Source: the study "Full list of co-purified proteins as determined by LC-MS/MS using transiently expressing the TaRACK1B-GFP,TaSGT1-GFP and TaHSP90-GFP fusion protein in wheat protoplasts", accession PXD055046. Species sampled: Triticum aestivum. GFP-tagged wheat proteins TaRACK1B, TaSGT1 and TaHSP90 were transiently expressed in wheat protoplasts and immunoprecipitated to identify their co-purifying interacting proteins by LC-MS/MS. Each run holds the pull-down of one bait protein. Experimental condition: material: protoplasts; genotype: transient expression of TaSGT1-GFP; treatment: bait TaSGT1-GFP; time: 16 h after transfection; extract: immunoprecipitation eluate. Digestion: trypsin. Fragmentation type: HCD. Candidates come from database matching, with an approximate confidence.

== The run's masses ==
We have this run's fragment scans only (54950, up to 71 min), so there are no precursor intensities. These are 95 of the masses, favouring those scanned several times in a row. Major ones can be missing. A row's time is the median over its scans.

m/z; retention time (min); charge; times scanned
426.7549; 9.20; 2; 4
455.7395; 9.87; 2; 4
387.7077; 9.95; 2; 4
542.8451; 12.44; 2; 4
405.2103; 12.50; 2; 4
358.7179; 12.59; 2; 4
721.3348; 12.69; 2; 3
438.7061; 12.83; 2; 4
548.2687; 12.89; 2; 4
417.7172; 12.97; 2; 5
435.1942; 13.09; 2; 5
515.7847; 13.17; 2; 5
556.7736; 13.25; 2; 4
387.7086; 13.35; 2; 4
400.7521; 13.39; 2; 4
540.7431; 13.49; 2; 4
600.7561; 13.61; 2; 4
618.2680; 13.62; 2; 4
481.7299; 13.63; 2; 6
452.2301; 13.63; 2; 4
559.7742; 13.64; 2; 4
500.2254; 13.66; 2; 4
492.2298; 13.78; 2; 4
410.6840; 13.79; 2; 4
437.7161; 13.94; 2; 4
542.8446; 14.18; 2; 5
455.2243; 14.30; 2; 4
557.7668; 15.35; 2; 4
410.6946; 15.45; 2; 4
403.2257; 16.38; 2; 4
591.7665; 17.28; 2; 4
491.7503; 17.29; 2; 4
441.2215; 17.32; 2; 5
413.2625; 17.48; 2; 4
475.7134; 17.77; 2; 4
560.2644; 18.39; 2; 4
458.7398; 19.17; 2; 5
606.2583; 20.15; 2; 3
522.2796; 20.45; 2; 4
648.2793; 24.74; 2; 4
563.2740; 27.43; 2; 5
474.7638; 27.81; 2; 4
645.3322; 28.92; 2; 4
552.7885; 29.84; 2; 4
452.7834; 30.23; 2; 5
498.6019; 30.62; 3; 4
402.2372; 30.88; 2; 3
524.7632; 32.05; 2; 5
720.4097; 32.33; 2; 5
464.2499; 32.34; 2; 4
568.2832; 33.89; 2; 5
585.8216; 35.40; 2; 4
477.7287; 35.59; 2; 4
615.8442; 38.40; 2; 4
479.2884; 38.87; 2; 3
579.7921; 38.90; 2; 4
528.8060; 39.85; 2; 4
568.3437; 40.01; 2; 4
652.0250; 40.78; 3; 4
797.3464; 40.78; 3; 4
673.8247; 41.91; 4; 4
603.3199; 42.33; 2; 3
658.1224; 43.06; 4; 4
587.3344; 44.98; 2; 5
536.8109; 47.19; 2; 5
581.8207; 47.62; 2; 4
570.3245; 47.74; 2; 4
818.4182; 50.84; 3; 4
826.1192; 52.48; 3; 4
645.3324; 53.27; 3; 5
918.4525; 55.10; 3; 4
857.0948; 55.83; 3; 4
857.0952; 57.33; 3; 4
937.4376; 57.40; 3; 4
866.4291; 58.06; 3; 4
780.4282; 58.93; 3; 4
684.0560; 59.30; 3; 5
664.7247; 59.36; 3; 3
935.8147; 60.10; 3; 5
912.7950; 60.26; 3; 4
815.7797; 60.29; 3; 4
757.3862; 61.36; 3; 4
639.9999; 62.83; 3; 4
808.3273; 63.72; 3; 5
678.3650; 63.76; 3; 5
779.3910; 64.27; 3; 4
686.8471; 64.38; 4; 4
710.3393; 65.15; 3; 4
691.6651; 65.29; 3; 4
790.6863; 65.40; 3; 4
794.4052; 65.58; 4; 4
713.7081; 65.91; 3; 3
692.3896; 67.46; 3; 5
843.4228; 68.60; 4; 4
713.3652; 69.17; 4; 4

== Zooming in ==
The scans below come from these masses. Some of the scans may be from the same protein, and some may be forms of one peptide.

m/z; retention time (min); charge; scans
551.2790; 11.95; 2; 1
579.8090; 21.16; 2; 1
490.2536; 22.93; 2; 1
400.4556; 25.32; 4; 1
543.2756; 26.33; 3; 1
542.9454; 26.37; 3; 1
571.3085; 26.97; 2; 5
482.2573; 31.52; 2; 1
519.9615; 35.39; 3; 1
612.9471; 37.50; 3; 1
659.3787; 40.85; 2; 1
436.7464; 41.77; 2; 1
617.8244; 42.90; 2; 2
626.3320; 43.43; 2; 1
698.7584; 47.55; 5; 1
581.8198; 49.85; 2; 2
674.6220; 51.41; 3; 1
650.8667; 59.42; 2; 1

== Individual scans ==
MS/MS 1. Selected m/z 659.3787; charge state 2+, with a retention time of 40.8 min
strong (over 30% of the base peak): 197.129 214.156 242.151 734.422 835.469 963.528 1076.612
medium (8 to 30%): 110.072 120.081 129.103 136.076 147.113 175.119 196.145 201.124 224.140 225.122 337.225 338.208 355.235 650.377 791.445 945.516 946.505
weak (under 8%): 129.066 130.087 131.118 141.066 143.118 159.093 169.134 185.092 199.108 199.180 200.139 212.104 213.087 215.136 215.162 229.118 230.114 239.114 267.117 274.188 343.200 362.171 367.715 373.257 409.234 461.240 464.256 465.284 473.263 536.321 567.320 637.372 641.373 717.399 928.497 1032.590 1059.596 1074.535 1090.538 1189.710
Likeliest peptide: QLLQTPTYVVR
Estimated probability: 99%
Other candidates: none close
Labelled peaks: 136.076 (Imm-Y) | 175.119 (y1+) | 199.108 (int TP) | 212.104 (int QT-H2O) | 214.156 (a2+) | 224.140 (b2-H2O+) | 225.122 (b2-NH3+) | 230.114 (int QT) | 242.151 (b2+) | 274.188 (y2+) | 337.225 (b3-H2O+) | 338.208 (b3-NH3+) | 343.200 (int LQT) | 355.235 (b3+) | 362.171 (int PTY) | 367.715 (y6++) | 373.257 (y3+) | 409.234 (y7-H2O++) | 461.240 (int PTYV) | 465.284 (b4-H2O+) | 473.263 (y8-H2O++) | 536.321 (y4+) | 567.320 (b5-NH3+) | 637.372 (y5+) | 650.377 (prec-H2O++) | 717.399 (y6-NH3+) | 734.422 (y6+) | 835.469 (y7+) | 946.505 (y8-NH3+) | 963.528 (y8+) | 1059.596 (y9-NH3+) | 1076.612 (y9+)

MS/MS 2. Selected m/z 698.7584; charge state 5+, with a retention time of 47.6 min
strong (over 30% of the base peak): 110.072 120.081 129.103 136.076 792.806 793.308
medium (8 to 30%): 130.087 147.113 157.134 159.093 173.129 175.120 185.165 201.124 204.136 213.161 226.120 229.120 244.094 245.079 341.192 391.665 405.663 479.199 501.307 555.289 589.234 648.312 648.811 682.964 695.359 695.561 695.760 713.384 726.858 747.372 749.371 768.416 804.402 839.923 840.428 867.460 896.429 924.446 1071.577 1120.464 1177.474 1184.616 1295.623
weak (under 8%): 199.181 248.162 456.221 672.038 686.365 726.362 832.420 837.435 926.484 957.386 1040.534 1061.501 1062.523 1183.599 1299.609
Likeliest peptide: KNEFLDEEDLDKLEVRPPIVTIM(ox)GHVDHGK
Estimated probability: 90%
Other candidates: none close
Labelled peaks: 110.072 (Imm-H) | 120.081 (Imm-F) | 129.103 (y1-H2O+) | 130.087 (y1-NH3+) | 147.113 (y1+) | 204.136 (y2+) | 226.120 (b2-NH3+) | 341.192 (y3+) | 456.221 (y4+) | 555.289 (y5+) | 672.038 (y18+++) | 695.359 (prec-NH3^5) | 695.561 (prec-NH3^5 isotope) | 695.760 (prec-NH3^5 2nd isotope) | 747.372 (b6+) | 749.371 (y7+) | 1071.577 (y19++) | 1120.464 (b9+)

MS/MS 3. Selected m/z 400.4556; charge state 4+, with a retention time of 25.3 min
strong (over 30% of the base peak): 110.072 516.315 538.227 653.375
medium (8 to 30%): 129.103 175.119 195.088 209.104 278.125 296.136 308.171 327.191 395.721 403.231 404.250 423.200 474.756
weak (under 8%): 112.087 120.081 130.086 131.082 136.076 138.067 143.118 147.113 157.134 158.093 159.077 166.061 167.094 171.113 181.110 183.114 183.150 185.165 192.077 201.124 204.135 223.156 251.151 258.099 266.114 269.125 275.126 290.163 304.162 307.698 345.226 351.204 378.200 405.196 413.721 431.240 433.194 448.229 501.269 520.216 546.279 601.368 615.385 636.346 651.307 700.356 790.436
Likeliest peptide: HGLDDLSAHHLVER
Estimated probability: 99%
Other candidates: none close
Labelled peaks: 110.072 (Imm-H) | 112.087 (Imm-R-NH3) | 131.082 (int SA-CO) | 143.118 (int GL-CO) | 158.093 (y1-NH3+) | 159.077 (int SA) | 167.094 (a2+) | 171.113 (int GL) | 175.119 (y1+) | 181.110 (int AH-CO) | 183.114 (int LS-H2O) | 195.088 (b2+) | 201.124 (int LS) | 209.104 (int AH) | 223.156 (int HL-CO) | 251.151 (int HL) | 275.126 (int HH) | 278.125 (int SAH-H2O) | 290.163 (b3-H2O+) | 296.136 (int SAH) | 304.162 (y2+) | 308.171 (b3+) | 327.191 (y5++) | 395.721 (y6++) | 403.231 (y3+) | 405.196 (b8++) | 423.200 (b4+) | 431.240 (y7++) | 433.194 (int SAHH) | 474.756 (y8++) | 516.315 (y4+) | 520.216 (b5-H2O+) | 538.227 (b5+) | 636.346 (y5-NH3+) | 651.307 (b6+) | 653.375 (y5+) | 790.436 (y6+)

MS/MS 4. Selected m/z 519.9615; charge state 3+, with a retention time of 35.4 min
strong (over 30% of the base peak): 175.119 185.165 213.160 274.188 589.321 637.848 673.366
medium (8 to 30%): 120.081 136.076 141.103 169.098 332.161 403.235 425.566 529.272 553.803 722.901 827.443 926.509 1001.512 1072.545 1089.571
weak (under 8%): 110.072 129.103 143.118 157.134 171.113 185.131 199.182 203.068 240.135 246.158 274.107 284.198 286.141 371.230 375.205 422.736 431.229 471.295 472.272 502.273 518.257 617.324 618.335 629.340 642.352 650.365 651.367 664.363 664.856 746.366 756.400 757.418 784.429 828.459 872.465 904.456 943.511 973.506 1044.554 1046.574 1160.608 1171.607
Likeliest peptide: LVAPAYVAVRDEVR
Estimated probability: 99%
Other candidates: none close
Labelled peaks: 136.076 (Imm-Y) | 141.103 (int AP-CO) | 143.118 (int VA-CO) | 169.098 (int AP) | 171.113 (int VA) | 175.119 (y1+) | 185.165 (a2+) | 213.160 (b2+) | 240.135 (int APA) | 274.188 (y2+) | 284.198 (b3+) | 332.161 (int PAY) | 403.235 (y3+) | 422.736 (y7++) | 425.566 (y11+++) | 431.229 (int PAYV) | 472.272 (y8++) | 518.257 (y4+) | 553.803 (y9++) | 589.321 (y10++) | 629.340 (y11-NH3++) | 637.848 (y11++) | 664.363 (y12-H2O++) | 664.856 (y12-NH3++) | 673.366 (y12++) | 722.901 (y13++) | 756.400 (y6-NH3+) | 827.443 (y7-NH3+) | 926.509 (y8-NH3+) | 1089.571 (y9-NH3+) | 1160.608 (y10-NH3+)

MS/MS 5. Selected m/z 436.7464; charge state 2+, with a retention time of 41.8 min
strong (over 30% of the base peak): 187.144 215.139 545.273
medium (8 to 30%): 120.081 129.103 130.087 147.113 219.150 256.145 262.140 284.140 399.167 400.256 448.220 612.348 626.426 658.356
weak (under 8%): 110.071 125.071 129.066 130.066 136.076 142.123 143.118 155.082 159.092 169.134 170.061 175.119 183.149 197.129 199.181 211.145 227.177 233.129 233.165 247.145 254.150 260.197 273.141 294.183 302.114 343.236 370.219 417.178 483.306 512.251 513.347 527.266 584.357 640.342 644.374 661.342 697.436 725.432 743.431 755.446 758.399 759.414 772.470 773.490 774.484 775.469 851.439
Likeliest peptide: TLIPWDK
Estimated probability: 95%
Other candidates: none close
Labelled peaks: 129.103 (y1-H2O+) | 130.087 (y1-NH3+) | 147.113 (y1+) | 159.092 (Imm-W) | 183.149 (int IP-CO) | 187.144 (a2+) | 197.129 (b2-H2O+) | 199.181 (int LI-CO) | 211.145 (int IP) | 215.139 (b2+) | 227.177 (int LI) | 256.145 (int PW-CO) | 262.140 (y2+) | 273.141 (y4++) | 284.140 (int PW) | 302.114 (int WD) | 399.167 (int PWD) | 448.220 (y3+) | 512.251 (int IPWD) | 527.266 (y4-H2O+) | 545.273 (y4+) | 640.342 (y5-H2O+) | 658.356 (y5+)

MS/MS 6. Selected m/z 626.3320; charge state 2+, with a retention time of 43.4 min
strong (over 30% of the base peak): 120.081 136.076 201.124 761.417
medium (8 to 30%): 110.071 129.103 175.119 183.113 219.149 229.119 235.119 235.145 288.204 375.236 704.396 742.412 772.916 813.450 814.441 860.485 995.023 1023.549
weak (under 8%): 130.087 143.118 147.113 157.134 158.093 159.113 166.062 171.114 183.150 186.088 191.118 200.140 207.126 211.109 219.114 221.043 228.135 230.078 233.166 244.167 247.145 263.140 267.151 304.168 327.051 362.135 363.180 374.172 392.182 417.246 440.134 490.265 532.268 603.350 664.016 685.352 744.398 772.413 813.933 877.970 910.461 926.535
Likeliest peptide: EVYVGTLDSLR
Estimated probability: 99%
Other candidates: none close
Labelled peaks: 136.076 (Imm-Y) | 158.093 (y1-NH3+) | 175.119 (y1+) | 201.124 (a2+) | 211.109 (b2-H2O+) | 229.119 (b2+) | 235.145 (int VY-CO) | 263.140 (int VY) | 288.204 (y2+) | 374.172 (b3-H2O+) | 375.236 (y3+) | 392.182 (b3+) | 490.265 (y4+) | 603.350 (y5+) | 704.396 (y6+) | 744.398 (b7-H2O+) | 761.417 (y7+) | 860.485 (y8+) | 1023.549 (y9+)

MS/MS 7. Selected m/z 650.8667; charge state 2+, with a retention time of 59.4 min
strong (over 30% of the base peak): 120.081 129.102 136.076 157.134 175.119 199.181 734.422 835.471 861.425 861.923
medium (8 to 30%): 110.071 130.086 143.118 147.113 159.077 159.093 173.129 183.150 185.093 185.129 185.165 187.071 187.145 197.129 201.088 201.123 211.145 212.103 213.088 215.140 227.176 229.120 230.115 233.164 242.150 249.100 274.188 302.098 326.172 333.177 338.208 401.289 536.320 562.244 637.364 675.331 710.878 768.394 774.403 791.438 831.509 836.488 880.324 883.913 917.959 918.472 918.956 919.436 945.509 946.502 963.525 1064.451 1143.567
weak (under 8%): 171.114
Relative to scan 1, this peptide measures about 17.02 Da lighter. The peaks in common include scan 1's y1+, y2+, y4+, y5+, y6+, y7+ and y8+. Moved by the same mass: that scan's b3+ to 338.208.
Likeliest peptide: (pyro)-QLLQTPTYVVR
Estimated probability: 99%
Other candidates: none close
Labelled peaks: 136.076 (Imm-Y) | 175.119 (y1+) | 197.129 (a2+) | 274.188 (y2+) | 338.208 (b3+) | 536.320 (y4+) | 637.364 (y5+) | 734.422 (y6+) | 835.471 (y7+) | 945.509 (y8-H2O+) | 946.502 (y8-NH3+) | 963.525 (y8+)

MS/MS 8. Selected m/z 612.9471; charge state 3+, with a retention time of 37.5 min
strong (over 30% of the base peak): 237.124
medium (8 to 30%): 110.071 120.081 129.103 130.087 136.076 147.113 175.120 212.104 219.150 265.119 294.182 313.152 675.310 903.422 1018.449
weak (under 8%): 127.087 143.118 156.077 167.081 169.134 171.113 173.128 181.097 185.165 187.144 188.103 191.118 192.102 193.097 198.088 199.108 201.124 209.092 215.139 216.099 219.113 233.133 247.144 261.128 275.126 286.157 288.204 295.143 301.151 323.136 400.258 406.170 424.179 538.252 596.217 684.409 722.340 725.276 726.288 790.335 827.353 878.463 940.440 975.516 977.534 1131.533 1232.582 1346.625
Likeliest peptide: TYEPNTIDLDHDEFK
Estimated probability: 99%
Other candidates: none close
Labelled peaks: 110.071 (Imm-H) | 120.081 (Imm-F) | 129.103 (y1-H2O+) | 130.087 (y1-NH3+) | 136.076 (Imm-Y) | 147.113 (y1+) | 187.144 (int TI-CO) | 188.103 (int NT-CO) | 198.088 (int NT-H2O) | 212.104 (int PN) | 215.139 (int TI) | 216.099 (int NT) | 237.124 (a2+) | 265.119 (b2+) | 294.182 (y2+) | 295.143 (int PNT-H2O) | 313.152 (int PNT) | 538.252 (y4+) | 675.310 (y5+) | 722.340 (y12++) | 790.335 (y6+) | 903.422 (y7+) | 1018.449 (y8+) | 1131.533 (y9+) | 1232.582 (y10+) | 1346.625 (y11+)

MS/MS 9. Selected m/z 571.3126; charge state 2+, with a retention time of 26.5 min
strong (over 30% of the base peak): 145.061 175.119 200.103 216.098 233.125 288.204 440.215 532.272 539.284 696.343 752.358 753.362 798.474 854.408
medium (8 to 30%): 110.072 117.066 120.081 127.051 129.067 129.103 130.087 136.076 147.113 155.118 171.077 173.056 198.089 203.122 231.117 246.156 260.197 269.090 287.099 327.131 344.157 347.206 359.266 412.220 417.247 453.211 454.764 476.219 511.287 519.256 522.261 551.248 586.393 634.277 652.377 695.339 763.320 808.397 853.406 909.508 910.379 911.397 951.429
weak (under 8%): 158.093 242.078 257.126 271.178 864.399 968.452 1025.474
Likeliest peptide: SGAQPDNIVIK
Estimated probability: 99%
Other candidates: none close
Labelled peaks: 117.066 (a2+) | 127.051 (b2-H2O+) | 129.103 (y1-H2O+) | 130.087 (y1-NH3+) | 145.061 (b2+) | 147.113 (y1+) | 198.089 (b3-H2O+) | 216.098 (b3+) | 257.126 (int GAQ) | 260.197 (y2+) | 327.131 (b4-NH3+) | 344.157 (b4+) | 359.266 (y3+) | 440.215 (int PDNI) | 454.764 (y8-H2O++) | 539.284 (int PDNIV) | 586.393 (y5+) | 798.474 (y7+) | 909.508 (y8-NH3+)

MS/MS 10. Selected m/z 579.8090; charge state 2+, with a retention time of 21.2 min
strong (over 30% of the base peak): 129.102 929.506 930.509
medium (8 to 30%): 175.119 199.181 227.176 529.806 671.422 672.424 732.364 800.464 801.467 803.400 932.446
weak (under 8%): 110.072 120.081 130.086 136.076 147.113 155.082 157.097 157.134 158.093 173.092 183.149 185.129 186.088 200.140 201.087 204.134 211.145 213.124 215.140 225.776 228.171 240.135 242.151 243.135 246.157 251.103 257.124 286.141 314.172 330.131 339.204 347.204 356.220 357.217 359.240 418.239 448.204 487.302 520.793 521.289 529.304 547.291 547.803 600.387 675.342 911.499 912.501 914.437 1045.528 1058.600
Likeliest peptide: LLEAGQEATAR
Estimated probability: 99%
Other candidates: none close
Labelled peaks: 158.093 (y1-NH3+) | 175.119 (y1+) | 199.181 (a2+) | 227.176 (b2+) | 246.157 (y2+) | 257.124 (int AGQ) | 314.172 (int LEA) | 347.204 (y3+) | 356.220 (b3+) | 418.239 (y4+) | 547.291 (y5+) | 675.342 (y6+) | 732.364 (y7+) | 803.400 (y8+) | 914.437 (y9-H2O+) | 932.446 (y9+) | 1045.528 (y10+)
Probable co-eluting peptide: VKEEALQLAR/2 at m/z 578.84, with 228.171 (b2+) | 359.240 (y3+) | 487.302 (y4+) | 600.387 (y5+) | 671.422 (y6+) | 800.464 (y7+) | 929.506 (y8+)

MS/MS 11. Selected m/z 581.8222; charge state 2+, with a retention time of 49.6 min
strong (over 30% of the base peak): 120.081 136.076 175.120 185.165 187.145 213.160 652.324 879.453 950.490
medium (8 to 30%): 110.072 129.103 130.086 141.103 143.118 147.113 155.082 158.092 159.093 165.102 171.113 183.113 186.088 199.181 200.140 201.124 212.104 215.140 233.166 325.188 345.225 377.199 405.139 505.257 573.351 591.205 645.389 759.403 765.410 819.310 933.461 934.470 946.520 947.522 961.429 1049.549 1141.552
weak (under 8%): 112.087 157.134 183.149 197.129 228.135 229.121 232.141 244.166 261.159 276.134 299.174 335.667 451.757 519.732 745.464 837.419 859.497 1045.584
Likeliest peptide: LVANLFQMAR
Estimated probability: 99%
Other candidates: none close
Labelled peaks: 112.087 (Imm-R-NH3) | 120.081 (Imm-F) | 143.118 (int VA-CO) | 158.092 (y1-NH3+) | 171.113 (int VA) | 175.120 (y1+) | 185.165 (a2+) | 186.088 (int AN) | 200.140 (int NL-CO) | 213.160 (b2+) | 228.135 (int NL) | 233.166 (int LF-CO) | 261.159 (int LF) | 276.134 (int FQ) | 299.174 (int ANL) | 377.199 (y3+) | 505.257 (y4+) | 652.324 (y5+) | 765.410 (y6+) | 879.453 (y7+) | 933.461 (y8-NH3+) | 934.470 (y8-NH3+ isotope) | 950.490 (y8+)

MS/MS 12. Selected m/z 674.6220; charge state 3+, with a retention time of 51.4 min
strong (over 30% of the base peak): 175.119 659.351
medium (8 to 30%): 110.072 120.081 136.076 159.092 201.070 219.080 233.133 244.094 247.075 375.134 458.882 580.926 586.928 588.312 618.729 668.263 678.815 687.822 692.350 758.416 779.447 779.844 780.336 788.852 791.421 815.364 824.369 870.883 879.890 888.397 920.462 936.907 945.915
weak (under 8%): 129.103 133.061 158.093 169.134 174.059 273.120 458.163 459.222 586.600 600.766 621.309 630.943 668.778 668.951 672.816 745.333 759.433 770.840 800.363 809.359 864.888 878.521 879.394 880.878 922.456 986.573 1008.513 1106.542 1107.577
Likeliest peptide: none found

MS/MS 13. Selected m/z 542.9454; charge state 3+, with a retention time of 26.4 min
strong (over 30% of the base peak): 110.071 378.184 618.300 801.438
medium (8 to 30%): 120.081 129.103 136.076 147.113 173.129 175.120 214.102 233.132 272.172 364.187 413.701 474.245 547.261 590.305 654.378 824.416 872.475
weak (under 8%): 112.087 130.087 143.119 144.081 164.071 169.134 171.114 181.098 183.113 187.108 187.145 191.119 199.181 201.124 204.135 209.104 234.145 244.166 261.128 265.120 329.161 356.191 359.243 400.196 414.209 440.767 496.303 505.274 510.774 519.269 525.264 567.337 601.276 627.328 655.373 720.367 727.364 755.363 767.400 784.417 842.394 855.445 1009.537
Likeliest peptide: RGDAFAHAFSAHLAR
Estimated probability: 99%
Other candidates: none close
Labelled peaks: 110.071 (Imm-H) | 112.087 (Imm-R-NH3) | 120.081 (Imm-F) | 175.120 (y1+) | 209.104 (int AH) | 329.161 (b3+) | 359.243 (y3+) | 378.184 (b7++) | 400.196 (b4+) | 413.701 (b8++) | 496.303 (y4+) | 505.274 (y9++) | 519.269 (a5+) | 547.261 (b5+) | 567.337 (y5+) | 590.305 (a6+) | 601.276 (b6-NH3+) | 618.300 (b6+) | 654.378 (y6+) | 727.364 (y14-NH3++) | 755.363 (b7+) | 784.417 (y7-NH3+) | 801.438 (y7+) | 855.445 (y8-NH3+) | 872.475 (y8+) | 1009.537 (y9+)

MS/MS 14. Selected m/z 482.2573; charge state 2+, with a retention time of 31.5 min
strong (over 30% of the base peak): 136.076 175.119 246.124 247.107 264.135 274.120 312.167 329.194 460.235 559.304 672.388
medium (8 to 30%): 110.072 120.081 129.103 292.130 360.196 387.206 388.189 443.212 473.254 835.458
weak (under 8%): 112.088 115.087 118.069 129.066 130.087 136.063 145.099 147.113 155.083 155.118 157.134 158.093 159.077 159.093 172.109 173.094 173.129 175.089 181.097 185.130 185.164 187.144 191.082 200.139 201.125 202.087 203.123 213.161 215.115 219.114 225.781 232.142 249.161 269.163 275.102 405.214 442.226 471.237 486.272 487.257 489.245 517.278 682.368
Likeliest peptide: QYIVMPGR
Estimated probability: 99%
Other candidates: none close
Labelled peaks: 112.088 (Imm-R-NH3) | 136.076 (Imm-Y) | 155.083 (int PG) | 158.093 (y1-NH3+) | 175.119 (y1+) | 185.164 (int IV-CO) | 213.161 (int IV) | 215.115 (y2-NH3+) | 232.142 (y2+) | 264.135 (a2+) | 274.120 (b2-H2O+) | 275.102 (b2-NH3+) | 292.130 (b2+) | 312.167 (y3-NH3+) | 329.194 (y3+) | 387.206 (b3-H2O+) | 388.189 (b3-NH3+) | 405.214 (b3+) | 442.226 (y4-H2O+) | 443.212 (y4-NH3+) | 460.235 (y4+) | 473.254 (prec-H2O++) | 486.272 (b4-H2O+) | 487.257 (b4-NH3+) | 559.304 (y5+) | 672.388 (y6+) | 835.458 (y7+)

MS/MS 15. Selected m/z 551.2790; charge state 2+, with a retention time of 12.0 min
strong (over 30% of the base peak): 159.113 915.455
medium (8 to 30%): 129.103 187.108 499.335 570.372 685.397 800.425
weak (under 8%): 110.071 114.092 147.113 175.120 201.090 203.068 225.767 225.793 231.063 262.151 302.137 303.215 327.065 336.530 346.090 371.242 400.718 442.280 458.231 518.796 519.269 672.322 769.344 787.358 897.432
Likeliest peptide: SVDDDAPVRK
Estimated probability: 99%
Other candidates: none close
Labelled peaks: 129.103 (y1-H2O+) | 147.113 (y1+) | 159.113 (a2+) | 187.108 (b2+) | 203.068 (int DD-CO) | 231.063 (int DD) | 302.137 (b3+) | 303.215 (y2+) | 346.090 (int DDD) | 400.718 (y7++) | 458.231 (y8++) | 499.335 (y4+) | 570.372 (y5+) | 685.397 (y6+) | 800.425 (y7+) | 897.432 (y8-H2O+) | 915.455 (y8+)

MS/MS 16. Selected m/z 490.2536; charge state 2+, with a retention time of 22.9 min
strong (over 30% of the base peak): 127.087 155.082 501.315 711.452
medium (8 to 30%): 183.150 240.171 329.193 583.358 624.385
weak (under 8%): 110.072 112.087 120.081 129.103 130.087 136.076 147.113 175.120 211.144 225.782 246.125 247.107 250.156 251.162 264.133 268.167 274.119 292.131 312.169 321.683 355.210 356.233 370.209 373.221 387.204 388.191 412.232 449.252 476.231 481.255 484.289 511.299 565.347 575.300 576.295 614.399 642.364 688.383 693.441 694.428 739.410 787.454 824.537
Against scan 14, this peptide measures about 15.99 Da heavier. Shared peaks include scan 14's b2+, y1+ and y3+. Moved by the same mass: that scan's y4+ to 476.231, y5+ to 575.300, y6+ to 688.383.
Likeliest peptide: QYIVM(ox)PGR
Estimated probability: 90%
Other candidates: none close
Labelled peaks: 112.087 (Imm-R-NH3) | 136.076 (Imm-Y) | 175.120 (y1+) | 264.133 (a2+) | 274.119 (b2-H2O+) | 292.131 (b2+) | 312.169 (y3-NH3+) | 329.193 (y3+) | 387.204 (b3-H2O+) | 388.191 (b3-NH3+) | 412.232 (y4-CH4SO+) | 476.231 (y4+) | 481.255 (prec-H2O++) | 511.299 (y5-CH4SO+) | 575.300 (y5+) | 624.385 (y6-CH4SO+) | 688.383 (y6+) | 787.454 (y7-CH4SO+)

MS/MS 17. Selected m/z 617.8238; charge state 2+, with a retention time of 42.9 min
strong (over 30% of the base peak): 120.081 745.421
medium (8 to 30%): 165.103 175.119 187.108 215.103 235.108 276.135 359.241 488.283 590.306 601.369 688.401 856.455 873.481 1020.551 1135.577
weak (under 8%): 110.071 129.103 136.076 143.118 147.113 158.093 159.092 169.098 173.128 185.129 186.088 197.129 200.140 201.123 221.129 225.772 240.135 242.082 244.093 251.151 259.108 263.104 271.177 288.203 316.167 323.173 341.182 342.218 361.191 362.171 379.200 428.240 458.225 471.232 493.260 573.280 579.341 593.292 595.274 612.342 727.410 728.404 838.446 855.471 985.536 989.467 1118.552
Likeliest peptide: VDFQGSIEAIR
Estimated probability: 99%
Other candidates: none close
Labelled peaks: 120.081 (Imm-F) | 158.093 (y1-NH3+) | 173.128 (int SI-CO) | 175.119 (y1+) | 185.129 (int AI) | 186.088 (int QG) | 187.108 (a2+) | 201.123 (int SI) | 215.103 (b2+) | 235.108 (int DF-CO) | 263.104 (int DF) | 271.177 (y2-NH3+) | 276.135 (int FQ) | 288.203 (y2+) | 342.218 (y3-NH3+) | 359.241 (y3+) | 362.171 (b3+) | 428.240 (y8-H2O++) | 488.283 (y4+) | 601.369 (y5+) | 688.401 (y6+) | 727.410 (y7-H2O+) | 745.421 (y7+) | 855.471 (y8-H2O+) | 856.455 (y8-NH3+) | 873.481 (y8+) | 1020.551 (y9+) | 1118.552 (y10-NH3+) | 1135.577 (y10+)

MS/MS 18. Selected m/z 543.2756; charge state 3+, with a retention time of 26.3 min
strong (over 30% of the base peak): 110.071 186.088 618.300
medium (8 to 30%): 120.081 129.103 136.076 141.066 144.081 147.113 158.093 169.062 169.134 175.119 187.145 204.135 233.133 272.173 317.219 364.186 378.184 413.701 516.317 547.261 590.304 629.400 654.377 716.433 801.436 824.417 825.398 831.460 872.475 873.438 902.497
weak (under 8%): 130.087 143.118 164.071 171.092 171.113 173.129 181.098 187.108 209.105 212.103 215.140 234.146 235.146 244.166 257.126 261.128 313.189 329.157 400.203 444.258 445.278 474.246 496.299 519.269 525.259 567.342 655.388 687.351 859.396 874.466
Likeliest peptide: RGDAFAHAFSAHLAR selected as M+1
Estimated probability: 90%
Other candidates: none close
Labelled peaks: 110.071 (Imm-H) | 120.081 (Imm-F) | 158.093 (y1-NH3+) | 175.119 (y1+) | 209.105 (int AH) | 329.157 (b3+) | 378.184 (b7++) | 413.701 (b8++) | 496.299 (y4+) | 519.269 (a5+) | 547.261 (b5+) | 567.342 (y5+) | 590.304 (a6+) | 618.300 (b6+) | 801.436 (y7+) | 872.475 (y8+)

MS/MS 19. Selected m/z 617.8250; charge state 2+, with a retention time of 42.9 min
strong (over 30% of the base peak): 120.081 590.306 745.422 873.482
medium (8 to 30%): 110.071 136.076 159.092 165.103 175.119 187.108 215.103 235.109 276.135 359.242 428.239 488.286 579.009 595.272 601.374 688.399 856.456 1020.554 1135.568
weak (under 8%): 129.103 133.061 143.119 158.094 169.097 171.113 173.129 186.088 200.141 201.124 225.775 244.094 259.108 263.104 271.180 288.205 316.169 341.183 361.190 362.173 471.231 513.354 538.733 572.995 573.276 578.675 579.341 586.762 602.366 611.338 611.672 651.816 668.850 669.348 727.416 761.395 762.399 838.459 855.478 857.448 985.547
Same precursor as scan 17 and at about the same time. The peaks in common include that scan's y3+, y4+, y5+, y6+, y7+, y8+, y9+ and y10+.
Likeliest peptide: VDFQGSIEAIR
Estimated probability: 99%
Other candidates: none close
Labelled peaks: 120.081 (Imm-F) | 158.094 (y1-NH3+) | 173.129 (int SI-CO) | 175.119 (y1+) | 186.088 (int QG) | 187.108 (a2+) | 201.124 (int SI) | 215.103 (b2+) | 235.109 (int DF-CO) | 263.104 (int DF) | 271.180 (y2-NH3+) | 276.135 (int FQ) | 288.205 (y2+) | 359.242 (y3+) | 362.173 (b3+) | 428.239 (y8-H2O++) | 488.286 (y4+) | 601.374 (y5+) | 688.399 (y6+) | 727.416 (y7-H2O+) | 745.422 (y7+) | 855.478 (y8-H2O+) | 856.456 (y8-NH3+) | 873.482 (y8+) | 1020.554 (y9+) | 1135.568 (y10+)

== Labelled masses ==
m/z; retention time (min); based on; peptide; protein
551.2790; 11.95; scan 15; SVDDDAPVRK; Translation initiation factor IF-2, chloroplastic (A0A9R1MKC8)
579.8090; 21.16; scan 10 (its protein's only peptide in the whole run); LLEAGQEATAR; IST1-like protein (A0A3B6ETJ9) (rests on one peptide)
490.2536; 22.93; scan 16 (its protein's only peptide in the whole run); QYIVM(ox)PGR; 50S ribosomal protein L21, chloroplastic (A0A3B6NN89) (rests on one peptide)
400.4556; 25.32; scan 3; HGLDDLSAHHLVER; Pantothenate kinase 2 (A0A3B6LQX3)
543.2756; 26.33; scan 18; RGDAFAHAFSAHLAR selected as M+1; Pantothenate kinase 2 (A0A3B6LQX3)
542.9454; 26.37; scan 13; RGDAFAHAFSAHLAR; Pantothenate kinase 2 (A0A3B6LQX3)
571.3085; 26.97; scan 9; SGAQPDNIVIK; Pantothenate kinase 2 (A0A3B6LQX3)
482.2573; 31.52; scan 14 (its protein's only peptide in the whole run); QYIVMPGR; 50S ribosomal protein L21, chloroplastic (A0A3B6NN89) (rests on one peptide)
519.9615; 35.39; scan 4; LVAPAYVAVRDEVR; Peptidase A1 domain-containing protein (A0A9R1EBP2)
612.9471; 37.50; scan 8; TYEPNTIDLDHDEFK; Pantothenate kinase 2 (A0A3B6LQX3)
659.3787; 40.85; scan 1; QLLQTPTYVVR; Peptidase A1 domain-containing protein (A0A9R1EBP2)
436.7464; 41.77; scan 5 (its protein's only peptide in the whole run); TLIPWDK; 3-methyl-2-oxobutanoate dehydrogenase (2-methylpropanoyl-transferring) (A0A3B6QC73) (rests on one peptide)
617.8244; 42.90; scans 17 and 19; VDFQGSIEAIR; Translation initiation factor IF-2, chloroplastic (A0A9R1MKC8)
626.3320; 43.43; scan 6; EVYVGTLDSLR; Translation initiation factor IF-2, chloroplastic (A0A9R1MKC8)
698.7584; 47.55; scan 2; KNEFLDEEDLDKLEVRPPIVTIM(ox)GHVDHGK; Translation initiation factor IF-2, chloroplastic (A0A9R1MKC8)
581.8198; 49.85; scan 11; LVANLFQMAR; Vesicle-fusing ATPase (A0A3B6EB16)
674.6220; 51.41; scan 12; no label; -
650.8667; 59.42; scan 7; (pyro)-QLLQTPTYVVR; Peptidase A1 domain-containing protein (A0A9R1EBP2)

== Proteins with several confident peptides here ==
- Scans 1, 4 and 7: 2 peptides of Peptidase A1 domain-containing protein (CFC21_022055, A0A9R1EBP2). These scans cover residues 163-173 and 397-410 of its 510 residues.
- Scans 2, 6, 15, 17 and 19: 4 peptides of Translation initiation factor IF-2, chloroplastic (CFC21_109330, A0A9R1MKC8). These scans cover residues 313-322, 420-449, 752-762 and 892-902 of its 963 residues.
- Scans 3, 8, 9, 13 and 18: 4 peptides of Pantothenate kinase 2 (LOC123112822, A0A3B6LQX3). These scans cover residues 167-177, 429-442, 536-550 and 580-594 of its 898 residues.